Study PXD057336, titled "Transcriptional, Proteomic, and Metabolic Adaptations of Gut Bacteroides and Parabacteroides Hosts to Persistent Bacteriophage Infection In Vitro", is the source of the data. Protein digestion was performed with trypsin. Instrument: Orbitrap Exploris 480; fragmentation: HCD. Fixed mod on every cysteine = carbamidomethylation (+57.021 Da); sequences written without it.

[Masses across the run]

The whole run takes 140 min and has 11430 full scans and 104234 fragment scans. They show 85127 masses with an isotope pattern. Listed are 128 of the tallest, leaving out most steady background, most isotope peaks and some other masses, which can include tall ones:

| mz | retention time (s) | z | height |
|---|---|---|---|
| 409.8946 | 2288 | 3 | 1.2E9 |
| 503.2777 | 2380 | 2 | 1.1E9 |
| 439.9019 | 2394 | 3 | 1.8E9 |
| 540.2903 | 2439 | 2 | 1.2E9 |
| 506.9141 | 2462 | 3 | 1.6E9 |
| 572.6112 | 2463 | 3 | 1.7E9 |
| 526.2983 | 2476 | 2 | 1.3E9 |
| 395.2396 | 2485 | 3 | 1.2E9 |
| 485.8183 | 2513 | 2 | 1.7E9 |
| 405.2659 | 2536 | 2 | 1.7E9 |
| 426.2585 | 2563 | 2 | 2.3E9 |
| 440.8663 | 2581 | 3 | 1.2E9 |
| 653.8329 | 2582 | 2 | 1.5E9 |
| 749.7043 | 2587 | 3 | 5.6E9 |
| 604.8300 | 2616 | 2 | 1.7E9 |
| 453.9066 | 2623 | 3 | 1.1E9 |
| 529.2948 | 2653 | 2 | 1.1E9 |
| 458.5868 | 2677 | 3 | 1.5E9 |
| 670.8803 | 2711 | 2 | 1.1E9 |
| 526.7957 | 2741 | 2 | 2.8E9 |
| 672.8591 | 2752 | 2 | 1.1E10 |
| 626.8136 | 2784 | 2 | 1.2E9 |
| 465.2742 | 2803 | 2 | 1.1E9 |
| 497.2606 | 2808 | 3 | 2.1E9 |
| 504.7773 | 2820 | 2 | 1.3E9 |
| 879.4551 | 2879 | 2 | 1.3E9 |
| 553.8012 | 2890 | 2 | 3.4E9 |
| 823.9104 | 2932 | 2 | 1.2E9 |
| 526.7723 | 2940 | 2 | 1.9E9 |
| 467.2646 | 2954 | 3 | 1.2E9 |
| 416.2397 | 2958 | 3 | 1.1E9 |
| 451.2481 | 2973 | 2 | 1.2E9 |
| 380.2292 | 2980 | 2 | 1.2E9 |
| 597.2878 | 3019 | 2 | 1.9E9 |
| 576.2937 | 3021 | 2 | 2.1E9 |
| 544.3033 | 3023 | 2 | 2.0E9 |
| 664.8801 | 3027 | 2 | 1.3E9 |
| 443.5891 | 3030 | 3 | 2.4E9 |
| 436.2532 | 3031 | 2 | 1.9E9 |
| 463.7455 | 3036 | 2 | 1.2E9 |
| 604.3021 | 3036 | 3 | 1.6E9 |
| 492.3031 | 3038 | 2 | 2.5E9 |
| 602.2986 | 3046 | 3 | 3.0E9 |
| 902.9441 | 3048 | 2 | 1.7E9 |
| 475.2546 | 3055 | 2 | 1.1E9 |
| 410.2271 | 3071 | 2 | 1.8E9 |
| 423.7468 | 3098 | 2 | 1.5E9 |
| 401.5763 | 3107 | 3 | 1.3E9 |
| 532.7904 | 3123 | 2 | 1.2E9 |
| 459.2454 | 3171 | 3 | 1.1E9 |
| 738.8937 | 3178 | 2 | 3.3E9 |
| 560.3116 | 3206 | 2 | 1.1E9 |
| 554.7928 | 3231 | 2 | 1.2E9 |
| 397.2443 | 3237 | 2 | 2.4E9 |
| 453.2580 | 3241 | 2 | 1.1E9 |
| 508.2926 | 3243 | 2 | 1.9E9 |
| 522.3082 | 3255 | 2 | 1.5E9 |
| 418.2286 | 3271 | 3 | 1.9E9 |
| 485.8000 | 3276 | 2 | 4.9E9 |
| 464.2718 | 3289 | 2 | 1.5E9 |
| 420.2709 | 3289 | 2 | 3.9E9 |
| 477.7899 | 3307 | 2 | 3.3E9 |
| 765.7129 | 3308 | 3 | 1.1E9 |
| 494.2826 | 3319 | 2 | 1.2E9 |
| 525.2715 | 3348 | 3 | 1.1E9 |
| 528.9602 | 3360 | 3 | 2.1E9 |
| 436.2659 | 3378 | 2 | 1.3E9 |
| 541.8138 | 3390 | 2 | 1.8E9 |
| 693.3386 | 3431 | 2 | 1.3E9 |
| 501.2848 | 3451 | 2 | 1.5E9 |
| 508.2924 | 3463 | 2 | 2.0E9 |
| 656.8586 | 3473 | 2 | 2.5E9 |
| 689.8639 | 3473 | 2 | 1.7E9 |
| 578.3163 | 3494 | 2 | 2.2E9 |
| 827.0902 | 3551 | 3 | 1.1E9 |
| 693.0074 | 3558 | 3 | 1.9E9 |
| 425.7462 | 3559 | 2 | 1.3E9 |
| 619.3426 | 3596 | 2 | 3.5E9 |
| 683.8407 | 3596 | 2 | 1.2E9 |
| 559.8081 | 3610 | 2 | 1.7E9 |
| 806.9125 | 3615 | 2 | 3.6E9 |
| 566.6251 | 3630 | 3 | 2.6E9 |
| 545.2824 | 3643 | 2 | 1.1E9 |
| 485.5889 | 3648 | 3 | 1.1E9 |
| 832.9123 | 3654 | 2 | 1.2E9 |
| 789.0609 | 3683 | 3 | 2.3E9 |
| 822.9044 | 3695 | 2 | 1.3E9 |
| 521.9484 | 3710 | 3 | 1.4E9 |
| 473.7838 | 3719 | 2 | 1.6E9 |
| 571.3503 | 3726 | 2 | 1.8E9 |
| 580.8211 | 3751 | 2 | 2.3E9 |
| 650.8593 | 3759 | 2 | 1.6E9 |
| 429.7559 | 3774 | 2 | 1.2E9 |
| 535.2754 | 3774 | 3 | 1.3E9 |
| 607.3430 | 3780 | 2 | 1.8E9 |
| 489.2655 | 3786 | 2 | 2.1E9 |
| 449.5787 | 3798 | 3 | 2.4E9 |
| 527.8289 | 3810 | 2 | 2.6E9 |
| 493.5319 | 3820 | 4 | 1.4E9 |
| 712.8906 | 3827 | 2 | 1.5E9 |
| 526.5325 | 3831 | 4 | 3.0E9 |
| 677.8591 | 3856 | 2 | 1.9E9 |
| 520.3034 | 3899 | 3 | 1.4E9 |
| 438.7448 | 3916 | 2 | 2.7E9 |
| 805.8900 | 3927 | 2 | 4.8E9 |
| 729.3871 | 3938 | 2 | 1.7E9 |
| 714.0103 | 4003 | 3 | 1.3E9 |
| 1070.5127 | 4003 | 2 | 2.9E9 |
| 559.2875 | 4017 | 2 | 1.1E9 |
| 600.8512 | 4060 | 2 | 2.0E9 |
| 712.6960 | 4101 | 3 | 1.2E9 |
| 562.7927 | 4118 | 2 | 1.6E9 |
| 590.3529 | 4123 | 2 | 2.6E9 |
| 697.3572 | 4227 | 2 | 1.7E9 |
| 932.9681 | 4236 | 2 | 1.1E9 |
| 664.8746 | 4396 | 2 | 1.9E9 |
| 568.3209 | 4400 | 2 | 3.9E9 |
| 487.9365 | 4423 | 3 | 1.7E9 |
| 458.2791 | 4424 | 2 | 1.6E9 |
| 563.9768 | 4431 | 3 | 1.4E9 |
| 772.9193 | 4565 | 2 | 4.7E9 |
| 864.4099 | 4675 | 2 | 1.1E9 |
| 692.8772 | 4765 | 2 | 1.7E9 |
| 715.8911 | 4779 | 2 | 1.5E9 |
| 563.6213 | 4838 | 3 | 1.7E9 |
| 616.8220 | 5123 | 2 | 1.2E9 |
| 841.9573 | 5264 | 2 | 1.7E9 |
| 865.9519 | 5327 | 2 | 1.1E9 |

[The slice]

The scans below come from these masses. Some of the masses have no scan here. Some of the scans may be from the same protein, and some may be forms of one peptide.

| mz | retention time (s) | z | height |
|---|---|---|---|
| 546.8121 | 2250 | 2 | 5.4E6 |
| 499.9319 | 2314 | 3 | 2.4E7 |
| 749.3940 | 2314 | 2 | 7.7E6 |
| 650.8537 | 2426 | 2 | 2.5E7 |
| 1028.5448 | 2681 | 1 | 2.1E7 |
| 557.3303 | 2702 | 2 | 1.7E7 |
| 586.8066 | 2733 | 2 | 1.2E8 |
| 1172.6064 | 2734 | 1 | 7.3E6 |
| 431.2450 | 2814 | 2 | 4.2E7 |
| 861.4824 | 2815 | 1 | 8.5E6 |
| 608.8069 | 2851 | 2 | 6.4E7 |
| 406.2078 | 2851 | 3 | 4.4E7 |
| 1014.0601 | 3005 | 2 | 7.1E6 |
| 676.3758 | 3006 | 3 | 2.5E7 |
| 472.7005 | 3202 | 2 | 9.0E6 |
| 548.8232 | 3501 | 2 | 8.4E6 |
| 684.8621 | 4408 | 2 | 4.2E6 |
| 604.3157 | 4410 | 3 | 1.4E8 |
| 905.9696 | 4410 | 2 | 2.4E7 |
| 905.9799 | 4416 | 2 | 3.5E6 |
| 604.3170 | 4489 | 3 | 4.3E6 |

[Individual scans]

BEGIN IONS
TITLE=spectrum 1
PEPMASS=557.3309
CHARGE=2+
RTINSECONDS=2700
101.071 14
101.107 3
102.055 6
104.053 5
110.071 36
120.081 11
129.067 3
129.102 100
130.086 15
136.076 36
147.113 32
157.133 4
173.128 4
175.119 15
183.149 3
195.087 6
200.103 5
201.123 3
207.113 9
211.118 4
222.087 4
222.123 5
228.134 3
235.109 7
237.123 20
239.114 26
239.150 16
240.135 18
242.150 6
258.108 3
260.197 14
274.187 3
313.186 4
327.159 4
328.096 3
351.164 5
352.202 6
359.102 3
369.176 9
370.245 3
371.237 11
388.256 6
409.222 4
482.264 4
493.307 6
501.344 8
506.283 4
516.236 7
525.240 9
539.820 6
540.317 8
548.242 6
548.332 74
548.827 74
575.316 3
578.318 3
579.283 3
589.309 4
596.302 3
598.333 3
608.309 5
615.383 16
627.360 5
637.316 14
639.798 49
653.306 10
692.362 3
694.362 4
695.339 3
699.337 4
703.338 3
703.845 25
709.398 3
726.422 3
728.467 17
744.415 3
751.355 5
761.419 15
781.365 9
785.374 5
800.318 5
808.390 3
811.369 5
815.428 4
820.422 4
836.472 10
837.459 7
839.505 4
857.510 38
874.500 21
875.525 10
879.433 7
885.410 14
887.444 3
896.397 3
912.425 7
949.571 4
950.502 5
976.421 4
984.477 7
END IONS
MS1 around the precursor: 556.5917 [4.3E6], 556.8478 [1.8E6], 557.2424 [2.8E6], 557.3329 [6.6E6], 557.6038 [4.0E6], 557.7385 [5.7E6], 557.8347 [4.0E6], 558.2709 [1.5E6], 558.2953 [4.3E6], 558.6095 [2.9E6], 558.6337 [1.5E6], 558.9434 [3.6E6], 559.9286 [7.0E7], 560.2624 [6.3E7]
Best candidate: QKELNLQIK
Match probability: 0.90
Labelled peaks:
- a1, 101.071
- imm. K, 101.107
- imm. E, 102.055
- y1-H2O, 129.102
- y1-NH3, 130.086
- y1, 147.113
- b2-H2O, 239.150
- b2-NH3, 240.135
- y2, 260.197
- b3-NH3, 369.176
- y3-H2O, 370.245
- y3, 388.256
- b4-NH3, 482.264
- y8^2, 493.307
- y4, 501.344
- parent-H2O^2, 548.332
- parent-NH3^2, 548.827
- b5-NH3, 596.302
- y5, 615.383
- b6, 726.422
- y6, 728.467
- y7-H2O, 839.505
- y7, 857.510

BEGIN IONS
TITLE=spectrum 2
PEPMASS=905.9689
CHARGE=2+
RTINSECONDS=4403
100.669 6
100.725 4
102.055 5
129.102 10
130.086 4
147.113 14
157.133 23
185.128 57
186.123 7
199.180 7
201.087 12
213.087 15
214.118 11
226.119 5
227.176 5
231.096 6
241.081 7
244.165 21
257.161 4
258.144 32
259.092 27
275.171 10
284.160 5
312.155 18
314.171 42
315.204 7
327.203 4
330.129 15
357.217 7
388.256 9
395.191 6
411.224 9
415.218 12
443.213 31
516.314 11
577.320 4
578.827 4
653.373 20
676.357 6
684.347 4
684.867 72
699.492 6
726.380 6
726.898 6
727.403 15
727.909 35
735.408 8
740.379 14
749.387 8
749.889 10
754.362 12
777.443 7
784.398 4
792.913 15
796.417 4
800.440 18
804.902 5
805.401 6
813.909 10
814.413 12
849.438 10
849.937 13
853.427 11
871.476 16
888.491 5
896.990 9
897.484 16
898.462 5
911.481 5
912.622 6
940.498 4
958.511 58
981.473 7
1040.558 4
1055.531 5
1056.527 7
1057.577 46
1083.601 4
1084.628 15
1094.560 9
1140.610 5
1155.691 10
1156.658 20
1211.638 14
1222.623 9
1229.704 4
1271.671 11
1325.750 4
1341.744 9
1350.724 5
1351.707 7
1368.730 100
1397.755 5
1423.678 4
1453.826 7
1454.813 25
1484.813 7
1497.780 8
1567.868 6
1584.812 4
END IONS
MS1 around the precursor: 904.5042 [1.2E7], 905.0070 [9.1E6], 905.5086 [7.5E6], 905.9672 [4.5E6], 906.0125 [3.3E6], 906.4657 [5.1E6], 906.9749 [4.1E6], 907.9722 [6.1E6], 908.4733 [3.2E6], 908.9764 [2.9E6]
Best candidate: LAEEPDVVSAFHQLQK
Match probability: 0.99
Labelled peaks:
- imm. E, 102.055
- y1-H2O, 129.102
- y1-NH3, 130.086
- y1, 147.113
- a2, 157.133
- b2, 185.128
- int. AE, 201.087
- int. PD, 213.087
- int. EE-CO, 231.096
- int. EE-H2O, 241.081
- y2-H2O, 257.161
- y2-NH3, 258.144
- int. EE, 259.092
- y2, 275.171
- int. PDV, 312.155
- b3, 314.171
- int. AEE, 330.129
- y3, 388.256
- int. PDVV, 411.224
- a4, 415.218
- b4, 443.213
- y4, 516.314
- y10^2, 578.827
- y5, 653.373
- y12-NH3^2, 676.357
- y12^2, 684.867
- y13-H2O^2, 740.379
- y13^2, 749.387
- y13^2+i, 749.889
- b7, 754.362
- y6, 800.440
- y14-H2O^2, 804.902
- y14-NH3^2, 805.401
- y14^2, 813.909
- y14^2+i, 814.413
- b8, 853.427
- y7, 871.476
- y8-H2O, 940.498
- y8, 958.511
- y9-NH3, 1040.558
- y9, 1057.577
- y11, 1271.671
- y12-H2O, 1350.724
- y12-NH3, 1351.707
- y12, 1368.730
- b13, 1423.678
- y13, 1497.780

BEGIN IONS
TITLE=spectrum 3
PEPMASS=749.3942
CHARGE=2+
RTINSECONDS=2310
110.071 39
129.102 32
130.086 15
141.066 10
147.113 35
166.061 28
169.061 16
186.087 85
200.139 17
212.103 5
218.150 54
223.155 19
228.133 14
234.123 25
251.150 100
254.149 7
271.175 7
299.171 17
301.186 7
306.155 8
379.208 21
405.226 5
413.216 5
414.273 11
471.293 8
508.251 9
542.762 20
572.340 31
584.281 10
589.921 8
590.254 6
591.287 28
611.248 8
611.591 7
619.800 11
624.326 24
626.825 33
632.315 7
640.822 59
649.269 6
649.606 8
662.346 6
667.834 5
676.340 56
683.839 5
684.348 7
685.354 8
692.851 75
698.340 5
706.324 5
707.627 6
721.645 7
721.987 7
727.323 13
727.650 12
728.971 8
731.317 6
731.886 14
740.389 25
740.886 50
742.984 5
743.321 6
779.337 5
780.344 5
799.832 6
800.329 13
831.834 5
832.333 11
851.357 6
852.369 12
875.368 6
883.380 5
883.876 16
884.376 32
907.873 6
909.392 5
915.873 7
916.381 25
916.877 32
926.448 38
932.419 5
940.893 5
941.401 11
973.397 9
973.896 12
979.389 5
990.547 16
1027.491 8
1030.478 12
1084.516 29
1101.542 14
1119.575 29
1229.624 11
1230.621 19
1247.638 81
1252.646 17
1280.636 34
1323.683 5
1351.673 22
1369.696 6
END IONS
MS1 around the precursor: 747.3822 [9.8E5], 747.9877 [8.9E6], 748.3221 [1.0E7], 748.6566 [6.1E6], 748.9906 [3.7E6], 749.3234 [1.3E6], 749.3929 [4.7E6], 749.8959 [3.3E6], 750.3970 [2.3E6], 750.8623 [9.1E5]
Best candidate: LHQEFRDTGPVAK
Match probability: 0.99
Labelled peaks:
- imm. H, 110.071
- y1-H2O, 129.102
- y1-NH3, 130.086
- y1, 147.113
- y2-H2O, 200.139
- y2, 218.150
- a2, 223.155
- b2, 251.150
- int. GPV, 254.149
- b3, 379.208
- y4, 414.273
- y5, 471.293
- b4, 508.251
- b9^2, 542.762
- y6, 572.340
- b10^2, 591.287
- y11^2, 624.326
- b11-NH3^2, 632.315
- b11^2, 640.822
- b12-NH3^2, 667.834
- b12^2, 676.340
- y12^2, 692.851
- parent-H2O^2, 740.389
- parent-NH3^2, 740.886
- b7, 926.448
- b8, 1027.491
- b9, 1084.516
- y10, 1119.575
- y11-H2O, 1229.624
- y11-NH3, 1230.621
- y11, 1247.638
- a11, 1252.646
- b11, 1280.636
- a12, 1323.683
- b12, 1351.673

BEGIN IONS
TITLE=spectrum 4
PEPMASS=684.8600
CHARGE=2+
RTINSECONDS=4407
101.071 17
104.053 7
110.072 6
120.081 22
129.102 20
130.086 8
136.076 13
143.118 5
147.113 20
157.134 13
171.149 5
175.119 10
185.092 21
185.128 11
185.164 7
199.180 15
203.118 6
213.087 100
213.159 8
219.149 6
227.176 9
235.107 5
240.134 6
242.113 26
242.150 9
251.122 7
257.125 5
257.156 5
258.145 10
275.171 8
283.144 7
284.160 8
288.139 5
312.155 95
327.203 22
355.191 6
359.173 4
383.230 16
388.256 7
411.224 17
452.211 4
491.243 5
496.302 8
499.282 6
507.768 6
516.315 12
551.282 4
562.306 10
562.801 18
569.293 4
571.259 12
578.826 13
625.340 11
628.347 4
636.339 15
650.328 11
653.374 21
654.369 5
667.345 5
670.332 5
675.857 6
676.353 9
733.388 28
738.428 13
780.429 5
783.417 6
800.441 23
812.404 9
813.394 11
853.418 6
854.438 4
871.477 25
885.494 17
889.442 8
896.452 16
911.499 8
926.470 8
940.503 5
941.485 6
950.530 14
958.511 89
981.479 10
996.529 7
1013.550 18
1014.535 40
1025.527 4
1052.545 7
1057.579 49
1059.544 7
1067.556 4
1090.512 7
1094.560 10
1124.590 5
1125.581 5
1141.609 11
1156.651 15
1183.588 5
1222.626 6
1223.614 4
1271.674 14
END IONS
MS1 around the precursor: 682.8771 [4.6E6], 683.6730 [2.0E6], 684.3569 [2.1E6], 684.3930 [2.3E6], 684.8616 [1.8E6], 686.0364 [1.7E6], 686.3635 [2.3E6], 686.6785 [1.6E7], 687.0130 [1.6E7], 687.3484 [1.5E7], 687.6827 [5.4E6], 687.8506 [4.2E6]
Compared with scan 2, the neutral mass is about 442.22 Da lighter. Recurring here: scan 2's y4, y5, y6, y7, y8, y9, y10^2 and y11. Shifted by that mass: scan 2's b13 to 981.479 (b9 here).
Best candidate: PDVVSAFHQLQK
Match probability: 0.90
Labelled peaks:
- imm. Q, 101.071
- imm. H, 110.072
- imm. F, 120.081
- y1-H2O, 129.102
- y1-NH3, 130.086
- y1, 147.113
- a2, 185.092
- b2, 213.087
- int. QL, 242.150
- y2-NH3, 258.145
- y2, 275.171
- a3, 284.160
- b3, 312.155
- a4, 383.230
- y3, 388.256
- b4, 411.224
- b9^2, 491.243
- y4-NH3, 499.282
- y4, 516.315
- b6-H2O, 551.282
- b6, 569.293
- y10^2, 578.826
- y11^2, 636.339
- y5, 653.374
- parent-H2O^2, 675.857
- parent-NH3^2, 676.353
- y6-NH3, 783.417
- y6, 800.441
- b8, 853.418
- y7, 871.477
- y8-H2O, 940.503
- y8-NH3, 941.485
- y8, 958.511
- b9, 981.479
- y9, 1057.579
- b10, 1094.560
- y10, 1156.651
- b11, 1222.626
- y11, 1271.674

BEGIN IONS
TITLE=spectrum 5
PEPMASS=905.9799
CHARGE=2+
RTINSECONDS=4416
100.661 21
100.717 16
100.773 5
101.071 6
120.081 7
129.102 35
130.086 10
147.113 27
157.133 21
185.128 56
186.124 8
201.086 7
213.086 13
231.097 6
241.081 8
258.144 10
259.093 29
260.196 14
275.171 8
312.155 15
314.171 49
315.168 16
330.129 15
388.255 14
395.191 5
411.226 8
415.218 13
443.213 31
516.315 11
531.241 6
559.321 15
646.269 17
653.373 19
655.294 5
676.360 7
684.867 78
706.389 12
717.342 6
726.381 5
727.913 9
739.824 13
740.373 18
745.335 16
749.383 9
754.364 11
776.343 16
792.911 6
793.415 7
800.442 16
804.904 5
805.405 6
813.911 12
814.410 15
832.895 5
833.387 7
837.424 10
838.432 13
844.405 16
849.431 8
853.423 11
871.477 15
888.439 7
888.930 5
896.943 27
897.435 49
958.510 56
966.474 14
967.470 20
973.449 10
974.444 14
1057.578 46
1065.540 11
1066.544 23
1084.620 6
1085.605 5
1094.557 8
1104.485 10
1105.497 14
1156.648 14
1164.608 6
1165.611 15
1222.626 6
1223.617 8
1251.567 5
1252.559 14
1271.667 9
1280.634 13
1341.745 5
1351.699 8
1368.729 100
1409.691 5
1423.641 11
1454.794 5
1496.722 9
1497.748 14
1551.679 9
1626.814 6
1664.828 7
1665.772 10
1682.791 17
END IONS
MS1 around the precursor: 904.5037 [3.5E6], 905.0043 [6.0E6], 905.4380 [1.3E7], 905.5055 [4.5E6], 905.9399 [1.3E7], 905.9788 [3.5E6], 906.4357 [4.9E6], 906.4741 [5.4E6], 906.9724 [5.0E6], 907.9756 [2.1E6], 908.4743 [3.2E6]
Same precursor as scan 2 and at about the same time. Recurring here: that scan's y7, y8, y9, y11, y12, y12^2, y13^2 and y14^2.
Best candidate: LAEEPDVVSAFHQLQK
Match probability: 0.90
Labelled peaks:
- imm. Q, 101.071
- imm. F, 120.081
- y1-H2O, 129.102
- y1-NH3, 130.086
- y1, 147.113
- a2, 157.133
- b2, 185.128
- int. AE, 201.086
- int. PD, 213.086
- int. EE-CO, 231.097
- int. EE-H2O, 241.081
- y2-NH3, 258.144
- int. EE, 259.093
- y2, 275.171
- int. PDV, 312.155
- b3, 314.171
- int. AEE, 330.129
- y3, 388.255
- int. PDVV, 411.226
- a4, 415.218
- b4, 443.213
- y4, 516.315
- y5, 653.373
- b6, 655.294
- y12-NH3^2, 676.360
- y12^2, 684.867
- y13^2, 749.383
- b7, 754.364
- y6, 800.442
- y14-H2O^2, 804.904
- y14-H2O^2+i, 805.405
- y14^2, 813.911
- y14^2+i, 814.410
- y15^2, 849.431
- b8, 853.423
- y7, 871.477
- y8, 958.510
- y9, 1057.578
- y10, 1156.648
- y11, 1271.667
- y12-NH3, 1351.699
- y12, 1368.729
- y14, 1626.814
- b15, 1664.828

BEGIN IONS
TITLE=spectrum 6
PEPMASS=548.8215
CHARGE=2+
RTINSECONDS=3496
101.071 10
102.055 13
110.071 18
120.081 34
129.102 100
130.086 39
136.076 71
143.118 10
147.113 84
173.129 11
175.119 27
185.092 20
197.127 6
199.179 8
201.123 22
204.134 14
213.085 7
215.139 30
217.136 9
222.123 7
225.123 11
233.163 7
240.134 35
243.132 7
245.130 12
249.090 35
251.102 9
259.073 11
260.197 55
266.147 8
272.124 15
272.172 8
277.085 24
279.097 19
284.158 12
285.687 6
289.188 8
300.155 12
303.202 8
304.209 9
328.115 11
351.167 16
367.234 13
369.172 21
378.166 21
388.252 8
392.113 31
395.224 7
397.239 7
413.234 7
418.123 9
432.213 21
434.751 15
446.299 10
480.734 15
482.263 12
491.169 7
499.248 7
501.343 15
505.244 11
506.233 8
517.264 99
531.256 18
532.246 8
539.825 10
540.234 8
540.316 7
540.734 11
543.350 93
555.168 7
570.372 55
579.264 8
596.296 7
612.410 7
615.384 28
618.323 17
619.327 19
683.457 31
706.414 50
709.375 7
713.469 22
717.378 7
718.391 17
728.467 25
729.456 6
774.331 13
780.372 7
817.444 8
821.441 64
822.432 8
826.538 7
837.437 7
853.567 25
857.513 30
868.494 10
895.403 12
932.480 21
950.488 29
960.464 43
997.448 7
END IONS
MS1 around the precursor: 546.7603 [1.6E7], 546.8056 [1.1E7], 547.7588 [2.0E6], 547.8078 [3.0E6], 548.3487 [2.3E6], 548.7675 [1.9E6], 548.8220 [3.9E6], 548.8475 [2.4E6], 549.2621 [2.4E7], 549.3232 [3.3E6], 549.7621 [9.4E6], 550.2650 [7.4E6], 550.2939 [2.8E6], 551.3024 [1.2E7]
Compared with scan 1, the neutral mass is about 17.02 Da lighter. The peaks in common include that scan's y1, y2, y3, y4, y5, y6 and y7.
Best candidate: [Gln->pyro-Glu]-QKELNLQIK
Match probability: 0.99
Labelled peaks:
- imm. Q, 101.071
- imm. E, 102.055
- y1-H2O, 129.102
- y1-NH3, 130.086
- y1, 147.113
- b2-H2O, 222.123
- b2, 240.134
- y2, 260.197
- b3-H2O, 351.167
- b3, 369.172
- y3, 388.252
- b4, 482.263
- y4, 501.343
- parent-H2O^2, 539.825
- parent-NH3^2, 540.316
- b5, 596.296
- y5, 615.384
- b6, 709.375
- y6, 728.467
- b7, 837.437
- y7, 857.513
Likely interfering peptide: M[Oxidation]EDYPSVLK/2 at m/z 549.26, with b2 277.085, b3 392.113, y4 446.299, y5 543.350, y6 706.414, y7 821.441, y8 950.488

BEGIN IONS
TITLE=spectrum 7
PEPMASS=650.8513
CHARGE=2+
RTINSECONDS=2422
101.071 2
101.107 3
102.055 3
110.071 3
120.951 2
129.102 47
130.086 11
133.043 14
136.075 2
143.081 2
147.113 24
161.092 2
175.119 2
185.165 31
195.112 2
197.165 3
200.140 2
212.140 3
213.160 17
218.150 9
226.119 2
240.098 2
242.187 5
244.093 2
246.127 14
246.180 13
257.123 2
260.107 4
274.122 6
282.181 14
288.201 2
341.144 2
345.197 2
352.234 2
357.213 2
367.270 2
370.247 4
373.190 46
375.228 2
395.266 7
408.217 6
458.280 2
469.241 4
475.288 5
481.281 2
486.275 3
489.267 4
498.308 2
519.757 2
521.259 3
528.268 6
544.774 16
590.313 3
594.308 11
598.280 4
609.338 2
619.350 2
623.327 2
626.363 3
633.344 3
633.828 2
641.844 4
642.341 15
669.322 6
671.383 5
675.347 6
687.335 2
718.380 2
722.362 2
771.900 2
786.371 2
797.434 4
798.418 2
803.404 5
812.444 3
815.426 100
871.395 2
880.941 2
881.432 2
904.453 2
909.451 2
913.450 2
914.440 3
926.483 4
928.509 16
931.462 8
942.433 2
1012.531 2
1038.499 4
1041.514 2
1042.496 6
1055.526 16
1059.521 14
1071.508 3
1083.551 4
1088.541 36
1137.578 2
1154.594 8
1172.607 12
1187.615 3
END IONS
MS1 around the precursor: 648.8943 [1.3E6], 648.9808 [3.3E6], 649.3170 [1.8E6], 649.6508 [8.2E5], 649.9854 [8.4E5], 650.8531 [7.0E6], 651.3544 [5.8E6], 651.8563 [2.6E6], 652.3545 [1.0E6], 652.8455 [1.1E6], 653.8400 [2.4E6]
Best candidate: KLQQQWNEVK
Match probability: 0.99
Labelled peaks:
- imm. Q, 101.071
- a1, 101.107
- imm. E, 102.055
- y1-H2O, 129.102
- y1-NH3, 130.086
- y1, 147.113
- b2, 242.187
- y2, 246.180
- b3-H2O, 352.234
- y3-H2O, 357.213
- b3, 370.247
- y3, 375.228
- b4-NH3, 481.281
- y4, 489.267
- b4, 498.308
- b8-NH3^2, 519.757
- y8-H2O^2, 521.259
- b8^2, 528.268
- b5-NH3, 609.338
- b5, 626.363
- parent-H2O^2, 641.844
- parent-NH3^2, 642.341
- y5, 675.347
- y6-NH3, 786.371
- y6, 803.404
- b6, 812.444
- b7-NH3, 909.451
- y7-H2O, 913.450
- y7-NH3, 914.440
- b7, 926.483
- y7, 931.462
- b8-NH3, 1038.499
- y8-H2O, 1041.514
- y8-NH3, 1042.496
- b8, 1055.526
- y8, 1059.521
- b9-NH3, 1137.578
- b9, 1154.594
- y9, 1172.607
Likely interfering peptide: IVCIPQDKEAK/2 at m/z 650.85, with b2 213.160, y2 218.150, b3 373.190, y4 475.288, b4 486.275, y5 590.313, y7 815.426, y8 928.509, b9 1083.551, y9 1088.541, y10 1187.615

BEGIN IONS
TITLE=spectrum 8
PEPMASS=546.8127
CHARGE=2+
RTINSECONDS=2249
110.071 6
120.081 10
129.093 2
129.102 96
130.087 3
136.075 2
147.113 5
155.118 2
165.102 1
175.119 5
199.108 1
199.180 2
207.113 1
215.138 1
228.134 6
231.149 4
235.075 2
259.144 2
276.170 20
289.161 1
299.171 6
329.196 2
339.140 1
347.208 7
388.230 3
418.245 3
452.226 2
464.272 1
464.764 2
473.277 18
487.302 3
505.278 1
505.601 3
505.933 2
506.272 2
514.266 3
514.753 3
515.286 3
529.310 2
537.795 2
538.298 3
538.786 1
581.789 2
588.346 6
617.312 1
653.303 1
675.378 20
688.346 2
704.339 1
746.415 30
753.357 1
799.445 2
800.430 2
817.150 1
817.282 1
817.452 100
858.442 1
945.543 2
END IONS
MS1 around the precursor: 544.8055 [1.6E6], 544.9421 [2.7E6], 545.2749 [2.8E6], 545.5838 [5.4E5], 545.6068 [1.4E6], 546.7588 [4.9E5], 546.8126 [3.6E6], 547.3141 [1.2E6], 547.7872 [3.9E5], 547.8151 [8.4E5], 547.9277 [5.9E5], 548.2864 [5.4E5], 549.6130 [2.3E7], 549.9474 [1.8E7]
Best candidate: FKAASTVVNR
Match probability: 0.99
Labelled peaks:
- imm. F, 120.081
- y1, 175.119
- b2-NH3, 259.144
- b2, 276.170
- y2, 289.161
- b3-H2O, 329.196
- b3, 347.208
- y3, 388.230
- b4, 418.245
- y9-H2O^2, 464.272
- y9-NH3^2, 464.764
- y9^2, 473.277
- y4, 487.302
- b5, 505.278
- parent-NH3^2, 538.298
- y5, 588.346
- y6, 675.378
- y7, 746.415
- y8-H2O, 799.445
- y8-NH3, 800.430
- y8, 817.452
- y9, 945.543

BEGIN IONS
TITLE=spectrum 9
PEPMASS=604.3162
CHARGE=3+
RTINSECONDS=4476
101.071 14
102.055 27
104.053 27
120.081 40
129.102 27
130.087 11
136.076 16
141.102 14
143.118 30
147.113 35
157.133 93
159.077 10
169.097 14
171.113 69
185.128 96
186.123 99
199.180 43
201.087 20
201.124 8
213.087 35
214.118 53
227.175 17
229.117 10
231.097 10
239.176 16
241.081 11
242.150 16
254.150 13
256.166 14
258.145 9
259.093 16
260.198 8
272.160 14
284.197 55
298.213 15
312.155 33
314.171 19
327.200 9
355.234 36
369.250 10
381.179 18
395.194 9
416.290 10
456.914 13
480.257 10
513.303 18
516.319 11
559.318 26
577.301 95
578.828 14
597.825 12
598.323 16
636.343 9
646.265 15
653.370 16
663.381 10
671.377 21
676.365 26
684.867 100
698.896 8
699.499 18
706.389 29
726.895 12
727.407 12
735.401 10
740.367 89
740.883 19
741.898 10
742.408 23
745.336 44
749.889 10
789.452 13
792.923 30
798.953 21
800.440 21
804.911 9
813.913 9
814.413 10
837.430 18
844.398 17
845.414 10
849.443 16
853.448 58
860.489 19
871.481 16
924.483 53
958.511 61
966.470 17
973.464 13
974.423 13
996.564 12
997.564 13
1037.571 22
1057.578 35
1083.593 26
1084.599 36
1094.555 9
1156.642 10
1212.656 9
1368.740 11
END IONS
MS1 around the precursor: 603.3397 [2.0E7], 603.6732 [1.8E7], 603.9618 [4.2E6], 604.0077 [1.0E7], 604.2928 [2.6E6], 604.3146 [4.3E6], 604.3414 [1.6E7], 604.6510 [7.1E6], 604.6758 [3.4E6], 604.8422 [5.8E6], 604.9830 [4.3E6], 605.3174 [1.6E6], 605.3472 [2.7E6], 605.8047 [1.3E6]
Same neutral mass as scan 2, at another charge. Shared peaks include scan 2's y6, y7, y8, y9, y10^2, y12, y12^2 and y14^2.
Best candidate: LAEEPDVVSAFHQLQK
Match probability: 0.99
Labelled peaks:
- imm. Q, 101.071
- imm. E, 102.055
- imm. F, 120.081
- y1-H2O, 129.102
- y1-NH3, 130.087
- y1, 147.113
- a2, 157.133
- b2, 185.128
- y2-NH3, 258.145
- int. PDV, 312.155
- b3, 314.171
- y4, 516.319
- y10^2, 578.828
- y11^2, 636.343
- y5, 653.370
- y12^2, 684.867
- y13-NH3^2, 740.883
- y6, 800.440
- y14-H2O^2, 804.911
- y14^2, 813.913
- y14^2+i, 814.413
- y7, 871.481
- y8, 958.511
- y9, 1057.578
- y10, 1156.642
- y12, 1368.740
Likely interfering peptide: VALALYPVSM[Oxidation]K/2 at m/z 604.34, with b2 171.113, b3 284.197, b4 355.234, y3 381.179, y5 577.301, y6 740.367, y7 853.448, y8 924.483, y9 1037.571

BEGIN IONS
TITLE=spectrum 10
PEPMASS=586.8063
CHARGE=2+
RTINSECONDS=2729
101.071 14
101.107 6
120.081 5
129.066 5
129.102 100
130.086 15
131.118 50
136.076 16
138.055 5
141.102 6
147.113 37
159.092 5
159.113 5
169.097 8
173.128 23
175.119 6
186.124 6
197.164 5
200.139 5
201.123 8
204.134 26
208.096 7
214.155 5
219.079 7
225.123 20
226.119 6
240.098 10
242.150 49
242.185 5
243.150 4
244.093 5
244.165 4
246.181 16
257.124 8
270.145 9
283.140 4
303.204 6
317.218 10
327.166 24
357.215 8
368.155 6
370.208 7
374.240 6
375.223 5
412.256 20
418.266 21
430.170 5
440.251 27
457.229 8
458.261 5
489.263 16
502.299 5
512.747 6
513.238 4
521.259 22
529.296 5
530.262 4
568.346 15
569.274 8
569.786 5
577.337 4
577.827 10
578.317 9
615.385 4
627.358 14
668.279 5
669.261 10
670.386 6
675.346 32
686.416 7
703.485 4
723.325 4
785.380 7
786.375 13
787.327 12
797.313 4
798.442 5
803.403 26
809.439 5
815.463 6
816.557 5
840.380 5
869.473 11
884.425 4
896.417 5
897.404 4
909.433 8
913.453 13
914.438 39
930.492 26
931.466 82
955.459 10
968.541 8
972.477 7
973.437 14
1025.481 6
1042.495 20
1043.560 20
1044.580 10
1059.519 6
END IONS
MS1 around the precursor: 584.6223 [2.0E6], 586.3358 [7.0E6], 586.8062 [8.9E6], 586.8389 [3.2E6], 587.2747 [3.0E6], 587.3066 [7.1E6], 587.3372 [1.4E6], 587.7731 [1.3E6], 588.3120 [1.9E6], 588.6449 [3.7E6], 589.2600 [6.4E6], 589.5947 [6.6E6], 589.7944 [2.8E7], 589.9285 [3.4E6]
Against scan 7, the neutral mass is about 128.09 Da lighter. Shared peaks include scan 7's y1, y2, y3, y4, y5, y6, y7 and y8. Moved by the same mass: that scan's b3 to 242.150 (b2 here), b4 to 370.208 (b3 here).
Best candidate: LQQQWNEVK
Match probability: 0.99
Labelled peaks:
- imm. Q, 101.071
- imm. K, 101.107
- y1-H2O, 129.102
- y1-NH3, 130.086
- y1, 147.113
- imm. W, 159.092
- a2, 214.155
- b2-NH3, 225.123
- b2, 242.150
- y2, 246.181
- y3-H2O, 357.215
- b3, 370.208
- y3, 375.223
- int. WNE, 430.170
- y7-H2O^2, 457.229
- y4, 489.263
- y8-H2O^2, 521.259
- y8^2, 530.262
- y5, 675.346
- y6-NH3, 786.375
- y6, 803.403
- y7-H2O, 913.453
- y7-NH3, 914.438
- y7, 931.466
- y8-NH3, 1042.495
- y8, 1059.519
Likely interfering peptide: KLDEAIQAVGK/2 at m/z 586.33, with y2 204.134, b2 242.185, y3 303.204, y4 374.240, y5 502.299, y6 615.385, y7 686.416, y8 815.463, b8 869.473, y9 930.492, b9 968.541

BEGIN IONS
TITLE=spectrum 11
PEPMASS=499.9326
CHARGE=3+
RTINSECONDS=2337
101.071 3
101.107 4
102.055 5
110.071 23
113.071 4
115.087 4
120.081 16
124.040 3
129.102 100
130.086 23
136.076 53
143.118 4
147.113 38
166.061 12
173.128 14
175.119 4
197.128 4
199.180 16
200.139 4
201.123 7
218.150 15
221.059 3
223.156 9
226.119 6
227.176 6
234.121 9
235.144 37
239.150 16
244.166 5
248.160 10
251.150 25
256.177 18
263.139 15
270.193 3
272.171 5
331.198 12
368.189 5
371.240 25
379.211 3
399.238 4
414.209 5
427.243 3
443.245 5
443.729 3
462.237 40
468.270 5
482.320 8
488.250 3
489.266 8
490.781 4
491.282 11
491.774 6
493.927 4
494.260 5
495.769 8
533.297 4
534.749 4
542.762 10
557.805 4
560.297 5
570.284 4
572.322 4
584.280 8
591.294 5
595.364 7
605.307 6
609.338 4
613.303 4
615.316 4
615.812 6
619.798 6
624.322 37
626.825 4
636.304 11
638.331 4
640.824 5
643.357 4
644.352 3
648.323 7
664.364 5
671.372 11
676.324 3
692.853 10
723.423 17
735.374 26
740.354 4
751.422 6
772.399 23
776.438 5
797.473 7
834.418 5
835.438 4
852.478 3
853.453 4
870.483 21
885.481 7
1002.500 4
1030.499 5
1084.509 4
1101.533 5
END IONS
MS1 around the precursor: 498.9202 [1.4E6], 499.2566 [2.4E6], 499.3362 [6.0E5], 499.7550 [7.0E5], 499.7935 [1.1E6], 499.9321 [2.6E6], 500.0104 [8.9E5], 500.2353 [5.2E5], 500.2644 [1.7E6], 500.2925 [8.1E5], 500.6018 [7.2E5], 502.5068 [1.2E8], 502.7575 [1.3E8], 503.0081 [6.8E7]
Same neutral mass as scan 3, at another charge and at about the same time. Shared peaks include scan 3's b9, b9^2, b10^2, b11^2, y1, y2, y11^2 and y12^2.
Best candidate: LHQEFRDTGPVAK
Match probability: 0.99
Labelled peaks:
- imm. Q, 101.071
- imm. K, 101.107
- imm. E, 102.055
- imm. H, 110.071
- imm. F, 120.081
- y1-H2O, 129.102
- y1-NH3, 130.086
- y1, 147.113
- y2-H2O, 200.139
- y2-NH3, 201.123
- y2, 218.150
- a2, 223.156
- b2, 251.150
- b3, 379.211
- y12^3, 462.237
- parent-H2O^3, 493.927
- parent-NH3^3, 494.260
- y9^2, 495.769
- b9^2, 542.762
- y10^2, 560.297
- b10^2, 591.294
- y11-H2O^2, 615.316
- y11-NH3^2, 615.812
- y11^2, 624.322
- b11^2, 640.824
- y12^2, 692.853
- b9, 1084.509
Likely interfering peptide: YVVM[Oxidation]SAPSK/2 at m/z 499.26, with b2 263.139, y3 331.198, y5 489.266, y6 636.304, y7 735.374

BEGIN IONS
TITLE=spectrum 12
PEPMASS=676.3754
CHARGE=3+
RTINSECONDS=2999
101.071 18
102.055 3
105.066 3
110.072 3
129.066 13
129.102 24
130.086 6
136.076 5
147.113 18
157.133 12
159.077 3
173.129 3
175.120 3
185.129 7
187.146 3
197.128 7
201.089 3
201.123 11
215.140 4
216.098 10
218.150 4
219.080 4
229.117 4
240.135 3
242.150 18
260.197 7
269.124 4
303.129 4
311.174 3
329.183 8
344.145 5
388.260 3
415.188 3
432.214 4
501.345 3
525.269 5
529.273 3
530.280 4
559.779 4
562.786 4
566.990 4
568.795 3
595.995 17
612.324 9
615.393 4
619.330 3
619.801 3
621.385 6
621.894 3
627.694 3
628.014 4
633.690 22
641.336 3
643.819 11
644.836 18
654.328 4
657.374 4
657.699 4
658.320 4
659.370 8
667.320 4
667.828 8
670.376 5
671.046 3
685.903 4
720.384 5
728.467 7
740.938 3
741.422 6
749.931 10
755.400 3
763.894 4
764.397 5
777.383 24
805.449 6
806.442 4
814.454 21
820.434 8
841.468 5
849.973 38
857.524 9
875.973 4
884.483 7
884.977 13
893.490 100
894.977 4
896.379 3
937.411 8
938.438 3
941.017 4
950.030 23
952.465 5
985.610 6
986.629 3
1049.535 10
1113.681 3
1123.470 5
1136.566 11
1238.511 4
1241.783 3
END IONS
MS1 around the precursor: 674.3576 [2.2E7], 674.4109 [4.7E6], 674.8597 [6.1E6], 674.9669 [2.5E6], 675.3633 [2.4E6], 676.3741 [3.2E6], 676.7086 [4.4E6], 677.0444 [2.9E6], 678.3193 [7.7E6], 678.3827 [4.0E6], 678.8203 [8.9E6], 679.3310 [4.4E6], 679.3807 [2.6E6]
Against scan 1, this peptide measures about 913.46 Da heavier. The peaks in common include that scan's y1, y2, y3, y4 and y6. Shifted by that mass, divided by the ion's charge: scan 1's y8^2 to 950.030 (y16^2 here).
Best candidate: GALSAEQEKQKELNLQIK
Match probability: 0.99
Labelled peaks:
- a2, 101.071
- imm. E, 102.055
- b2, 129.066
- y1-H2O, 129.102
- y1-NH3, 130.086
- y1, 147.113
- int. AL-CO, 157.133
- int. SA, 159.077
- int. LS-CO, 173.129
- int. AL, 185.129
- int. AE, 201.089
- int. LS, 201.123
- b3, 242.150
- y2, 260.197
- b4-H2O, 311.174
- b4, 329.183
- y3, 388.260
- y4, 501.345
- y15^3, 595.995
- y10^2, 621.385
- y16^3, 633.690
- y17^3, 657.374
- parent-H2O^3, 670.376
- y11^2, 685.903
- y6, 728.467
- y12-H2O^2, 740.938
- y12-NH3^2, 741.422
- y12^2, 749.931
- b14^2, 763.894
- b14^2+i, 764.397
- y13-H2O^2, 805.449
- y13^2, 814.454
- b15^2, 820.434
- y14-NH3^2, 841.468
- y14^2, 849.973
- y15-NH3^2, 884.977
- y15^2, 893.490
- b17^2, 941.017
- y16^2, 950.030
- y8, 985.610

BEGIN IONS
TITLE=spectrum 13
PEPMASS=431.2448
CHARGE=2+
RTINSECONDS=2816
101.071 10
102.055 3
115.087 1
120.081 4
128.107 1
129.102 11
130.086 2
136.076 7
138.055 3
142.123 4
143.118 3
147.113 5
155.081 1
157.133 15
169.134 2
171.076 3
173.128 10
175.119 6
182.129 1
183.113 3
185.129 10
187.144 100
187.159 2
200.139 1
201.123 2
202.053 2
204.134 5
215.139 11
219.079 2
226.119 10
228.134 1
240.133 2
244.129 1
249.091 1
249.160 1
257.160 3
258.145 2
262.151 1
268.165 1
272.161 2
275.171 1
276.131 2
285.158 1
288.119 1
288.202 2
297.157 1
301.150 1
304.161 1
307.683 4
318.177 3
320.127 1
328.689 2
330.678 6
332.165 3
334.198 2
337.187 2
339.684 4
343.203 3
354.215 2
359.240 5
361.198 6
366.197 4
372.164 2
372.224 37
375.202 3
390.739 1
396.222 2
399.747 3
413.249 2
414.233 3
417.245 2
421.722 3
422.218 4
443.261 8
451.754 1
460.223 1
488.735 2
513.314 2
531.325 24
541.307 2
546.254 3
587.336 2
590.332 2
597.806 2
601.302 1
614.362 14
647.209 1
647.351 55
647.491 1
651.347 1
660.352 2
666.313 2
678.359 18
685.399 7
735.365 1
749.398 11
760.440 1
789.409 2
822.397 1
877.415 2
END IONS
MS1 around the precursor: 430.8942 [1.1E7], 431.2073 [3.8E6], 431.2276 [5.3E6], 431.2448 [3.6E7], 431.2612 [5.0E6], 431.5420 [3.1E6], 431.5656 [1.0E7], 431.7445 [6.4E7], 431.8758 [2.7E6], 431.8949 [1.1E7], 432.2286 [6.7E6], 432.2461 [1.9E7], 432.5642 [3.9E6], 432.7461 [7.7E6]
Best candidate: TIGFAPQK
Match probability: 0.99
Labelled peaks:
- imm. Q, 101.071
- imm. F, 120.081
- y1-H2O, 129.102
- y1-NH3, 130.086
- y1, 147.113
- a2, 187.144
- b2, 215.139
- int. PQ, 226.119
- y2-H2O, 257.160
- y2-NH3, 258.145
- b3, 272.161
- y2, 275.171
- int. APQ, 297.157
- y3-H2O, 354.215
- y3, 372.224
- y4, 443.261
- y5, 590.332
- y6, 647.351
- y7, 760.440

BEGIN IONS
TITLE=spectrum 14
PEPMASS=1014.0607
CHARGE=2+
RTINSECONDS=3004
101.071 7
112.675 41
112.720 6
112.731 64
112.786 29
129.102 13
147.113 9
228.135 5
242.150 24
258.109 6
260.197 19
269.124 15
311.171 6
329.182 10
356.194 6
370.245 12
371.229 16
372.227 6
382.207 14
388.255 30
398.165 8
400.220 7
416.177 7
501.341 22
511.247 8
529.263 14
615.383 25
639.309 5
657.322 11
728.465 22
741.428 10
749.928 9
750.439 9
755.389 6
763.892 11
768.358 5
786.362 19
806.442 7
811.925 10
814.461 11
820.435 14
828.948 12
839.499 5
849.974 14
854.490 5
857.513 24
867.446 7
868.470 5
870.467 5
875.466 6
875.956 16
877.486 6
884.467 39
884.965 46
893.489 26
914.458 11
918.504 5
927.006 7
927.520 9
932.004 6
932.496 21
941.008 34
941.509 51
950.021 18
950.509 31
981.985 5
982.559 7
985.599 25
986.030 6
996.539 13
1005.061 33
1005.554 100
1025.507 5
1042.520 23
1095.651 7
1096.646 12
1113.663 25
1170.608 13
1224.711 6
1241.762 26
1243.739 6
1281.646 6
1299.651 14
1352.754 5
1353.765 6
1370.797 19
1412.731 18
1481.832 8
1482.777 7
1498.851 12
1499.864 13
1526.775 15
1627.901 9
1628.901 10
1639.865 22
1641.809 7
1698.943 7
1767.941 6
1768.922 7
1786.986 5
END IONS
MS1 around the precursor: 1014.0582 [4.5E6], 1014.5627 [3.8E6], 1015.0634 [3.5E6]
Same neutral mass as scan 12, in a different charge state and at about the same time. Shared peaks include that scan's y4, y6, y8, y12^2, y13^2, y14^2, y15^2 and y16^2.
Best candidate: GALSAEQEKQKELNLQIK
Match probability: 0.99
Labelled peaks:
- a2, 101.071
- y1-H2O, 129.102
- y1, 147.113
- int. LN, 228.135
- b3, 242.150
- int. EQ, 258.109
- y2, 260.197
- b4-H2O, 311.171
- b4, 329.182
- int. NLQ, 356.194
- y3-H2O, 370.245
- y3-NH3, 371.229
- a5, 372.227
- b5-H2O, 382.207
- y3, 388.255
- b5, 400.220
- int. SAEQ, 416.177
- y4, 501.341
- b6-H2O, 511.247
- b6, 529.263
- y5, 615.383
- b7-H2O, 639.309
- b7, 657.322
- y6, 728.465
- y12-NH3^2, 741.428
- y12^2, 749.928
- b14-NH3^2, 755.389
- b14^2, 763.892
- b8-H2O, 768.358
- b8, 786.362
- b15-NH3^2, 811.925
- y13^2, 814.461
- b15^2, 820.435
- y7-H2O, 839.499
- y14^2, 849.974
- y7, 857.513
- b16-H2O^2, 875.466
- b16-NH3^2, 875.956
- b16^2, 884.467
- y15-NH3^2, 884.965
- y15^2, 893.489
- b9, 914.458
- b17-H2O^2, 932.004
- b17-NH3^2, 932.496
- b17^2, 941.008
- y16-NH3^2, 941.509
- y16^2, 950.021
- y8, 985.599
- parent-H2O^2, 1005.061
- parent-NH3^2, 1005.554
- b10, 1042.520
- y9-H2O, 1095.651
- y9-NH3, 1096.646
- y9, 1113.663
- b11, 1170.608
- y10, 1241.762
- b12-H2O, 1281.646
- b12, 1299.651
- y11-NH3, 1353.765
- y11, 1370.797
- b13, 1412.731
- y12-NH3, 1481.832
- y12, 1498.851
- y12+i, 1499.864
- b14, 1526.775
- y13, 1627.901
- y13+i, 1628.901
- b15, 1639.865
- y14, 1698.943
- b16, 1767.941
- y15-NH3, 1768.922

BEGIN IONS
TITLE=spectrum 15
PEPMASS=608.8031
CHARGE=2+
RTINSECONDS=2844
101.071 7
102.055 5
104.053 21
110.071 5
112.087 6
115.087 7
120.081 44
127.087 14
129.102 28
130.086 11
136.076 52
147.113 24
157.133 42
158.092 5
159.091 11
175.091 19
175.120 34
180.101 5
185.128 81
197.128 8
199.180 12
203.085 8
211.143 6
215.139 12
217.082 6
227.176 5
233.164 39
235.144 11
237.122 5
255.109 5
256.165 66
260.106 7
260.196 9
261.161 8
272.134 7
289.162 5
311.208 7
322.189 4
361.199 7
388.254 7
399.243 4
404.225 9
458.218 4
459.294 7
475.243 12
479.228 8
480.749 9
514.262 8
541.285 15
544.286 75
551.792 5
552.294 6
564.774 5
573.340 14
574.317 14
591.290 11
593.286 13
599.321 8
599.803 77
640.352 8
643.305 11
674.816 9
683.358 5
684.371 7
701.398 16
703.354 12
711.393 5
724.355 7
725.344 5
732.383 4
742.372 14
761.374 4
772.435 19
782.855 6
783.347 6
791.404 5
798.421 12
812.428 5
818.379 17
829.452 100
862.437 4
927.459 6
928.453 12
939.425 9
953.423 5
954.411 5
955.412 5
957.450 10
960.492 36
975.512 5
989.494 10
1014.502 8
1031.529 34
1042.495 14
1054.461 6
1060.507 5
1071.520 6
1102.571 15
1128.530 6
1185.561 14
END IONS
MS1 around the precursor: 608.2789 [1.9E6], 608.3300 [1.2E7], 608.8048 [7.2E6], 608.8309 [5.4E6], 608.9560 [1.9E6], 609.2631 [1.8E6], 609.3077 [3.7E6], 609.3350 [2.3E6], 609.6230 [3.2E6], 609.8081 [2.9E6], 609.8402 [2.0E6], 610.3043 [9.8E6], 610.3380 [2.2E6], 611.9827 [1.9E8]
Best candidate: ELRDEVWNR
Match probability: 0.90
Labelled peaks:
- a1, 102.055
- imm. R-NH3, 112.087
- y1-NH3, 158.092
- imm. W, 159.091
- y1, 175.120
- a2, 215.139
- y2-NH3, 272.134
- y2, 289.162
- y3-NH3, 458.218
- y3, 475.243
- y7-NH3^2, 479.228
- b4, 514.262
- y8^2, 544.286
- parent-H2O^2, 599.803
- b5, 643.305
- y5, 703.354
- b6-NH3, 725.344
- b6, 742.372
- y6, 818.379
- b7, 928.453
- y7-NH3, 957.450
- a8, 1014.502
- b8, 1042.495
Likely interfering peptide: LAAMGAQNAQLK/2 at m/z 608.33, with y1 147.113, b2 185.128, b3 256.165, y2 260.196, y3 388.254, y4 459.294, y5 573.340, y6 701.398, y7 772.435, y8 829.452, y9 960.492, y10 1031.529, y11 1102.571

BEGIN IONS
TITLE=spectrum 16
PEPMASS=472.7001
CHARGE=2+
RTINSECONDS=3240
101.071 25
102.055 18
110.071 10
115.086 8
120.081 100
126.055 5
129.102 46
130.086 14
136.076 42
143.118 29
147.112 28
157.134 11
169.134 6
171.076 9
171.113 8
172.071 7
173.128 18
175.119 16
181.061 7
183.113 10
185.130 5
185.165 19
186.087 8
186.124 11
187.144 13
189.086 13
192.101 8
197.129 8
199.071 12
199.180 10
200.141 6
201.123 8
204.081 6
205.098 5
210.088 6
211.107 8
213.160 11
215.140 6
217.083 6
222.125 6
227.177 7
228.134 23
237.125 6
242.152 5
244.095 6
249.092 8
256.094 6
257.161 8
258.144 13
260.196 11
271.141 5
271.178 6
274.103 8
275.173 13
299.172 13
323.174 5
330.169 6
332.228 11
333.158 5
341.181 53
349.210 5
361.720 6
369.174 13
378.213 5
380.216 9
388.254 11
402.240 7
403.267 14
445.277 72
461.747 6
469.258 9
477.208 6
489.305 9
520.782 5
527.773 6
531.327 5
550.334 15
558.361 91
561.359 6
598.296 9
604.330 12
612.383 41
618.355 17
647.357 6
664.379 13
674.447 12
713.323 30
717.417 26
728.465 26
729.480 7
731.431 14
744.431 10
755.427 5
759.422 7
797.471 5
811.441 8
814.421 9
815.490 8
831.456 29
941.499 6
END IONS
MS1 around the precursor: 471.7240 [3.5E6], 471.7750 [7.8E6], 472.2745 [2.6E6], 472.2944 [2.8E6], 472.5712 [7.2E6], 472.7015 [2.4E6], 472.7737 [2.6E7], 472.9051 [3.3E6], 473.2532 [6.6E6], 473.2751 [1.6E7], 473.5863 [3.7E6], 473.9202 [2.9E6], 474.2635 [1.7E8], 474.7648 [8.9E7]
Best candidate: ACDEFFR
Match probability: 0.90
Labelled peaks:
- imm. E, 102.055
- imm. F, 120.081
- y1, 175.119
- a2, 204.081
- y3, 469.258
- y4, 598.296
- y5, 713.323
Likely interfering peptide: ESGIIGGALK/2 at m/z 472.77, with y1 147.112, b2 217.083, y2 260.196, b3 274.103, y4 388.254, y5 445.277, y6 558.361, y8 728.465

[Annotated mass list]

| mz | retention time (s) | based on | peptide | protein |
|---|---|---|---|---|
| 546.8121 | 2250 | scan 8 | FKAASTVVNR | DUF349 domain-containing protein (A0A3E4I2I1) |
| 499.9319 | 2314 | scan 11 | LHQEFRDTGPVAK | DUF349 domain-containing protein (A0A3E4I2I1) |
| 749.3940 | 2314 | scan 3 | LHQEFRDTGPVAK | DUF349 domain-containing protein (A0A3E4I2I1) |
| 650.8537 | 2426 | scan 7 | KLQQQWNEVK | DUF349 domain-containing protein (A0A3E4I2I1) |
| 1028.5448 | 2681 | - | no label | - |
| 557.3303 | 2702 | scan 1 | QKELNLQIK | DUF349 domain-containing protein (A0A3E4I2I1) |
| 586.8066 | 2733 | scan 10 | LQQQWNEVK | DUF349 domain-containing protein (A0A3E4I2I1) |
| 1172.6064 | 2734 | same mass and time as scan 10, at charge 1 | LQQQWNEVK | DUF349 domain-containing protein (A0A3E4I2I1) |
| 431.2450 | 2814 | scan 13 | TIGFAPQK | DUF349 domain-containing protein (A0A3E4I2I1) |
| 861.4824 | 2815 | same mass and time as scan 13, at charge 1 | TIGFAPQK | DUF349 domain-containing protein (A0A3E4I2I1) |
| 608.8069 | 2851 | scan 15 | ELRDEVWNR | DUF349 domain-containing protein (A0A3E4I2I1) |
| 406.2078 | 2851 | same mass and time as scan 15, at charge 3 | ELRDEVWNR | DUF349 domain-containing protein (A0A3E4I2I1) |
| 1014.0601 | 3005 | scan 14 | GALSAEQEKQKELNLQIK | DUF349 domain-containing protein (A0A3E4I2I1) |
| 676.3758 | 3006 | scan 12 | GALSAEQEKQKELNLQIK | DUF349 domain-containing protein (A0A3E4I2I1) |
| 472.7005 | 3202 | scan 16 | ACDEFFR | DUF349 domain-containing protein (A0A3E4I2I1) |
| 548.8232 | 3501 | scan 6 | [Gln->pyro-Glu]-QKELNLQIK | DUF349 domain-containing protein (A0A3E4I2I1) |
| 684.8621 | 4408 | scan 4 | PDVVSAFHQLQK | DUF349 domain-containing protein (A0A3E4I2I1) |
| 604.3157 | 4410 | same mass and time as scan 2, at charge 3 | LAEEPDVVSAFHQLQK | DUF349 domain-containing protein (A0A3E4I2I1) |
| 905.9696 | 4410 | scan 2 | LAEEPDVVSAFHQLQK | DUF349 domain-containing protein (A0A3E4I2I1) |
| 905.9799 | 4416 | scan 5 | LAEEPDVVSAFHQLQK | DUF349 domain-containing protein (A0A3E4I2I1) |
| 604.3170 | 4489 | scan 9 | LAEEPDVVSAFHQLQK | DUF349 domain-containing protein (A0A3E4I2I1) |

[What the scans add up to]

- Scans 1, 2, 3, 4, 5, 6, 7, 8, 9, 10, 11, 12, 13, 14, 15 and 16: 11 peptides of DUF349 domain-containing protein (DWX27_23765, A0A3E4I2I1, Bacteroides intestinalis). These scans cover residues 130-147, 173-182, 235-282, 339-346 and 358-364 of its 618 residues.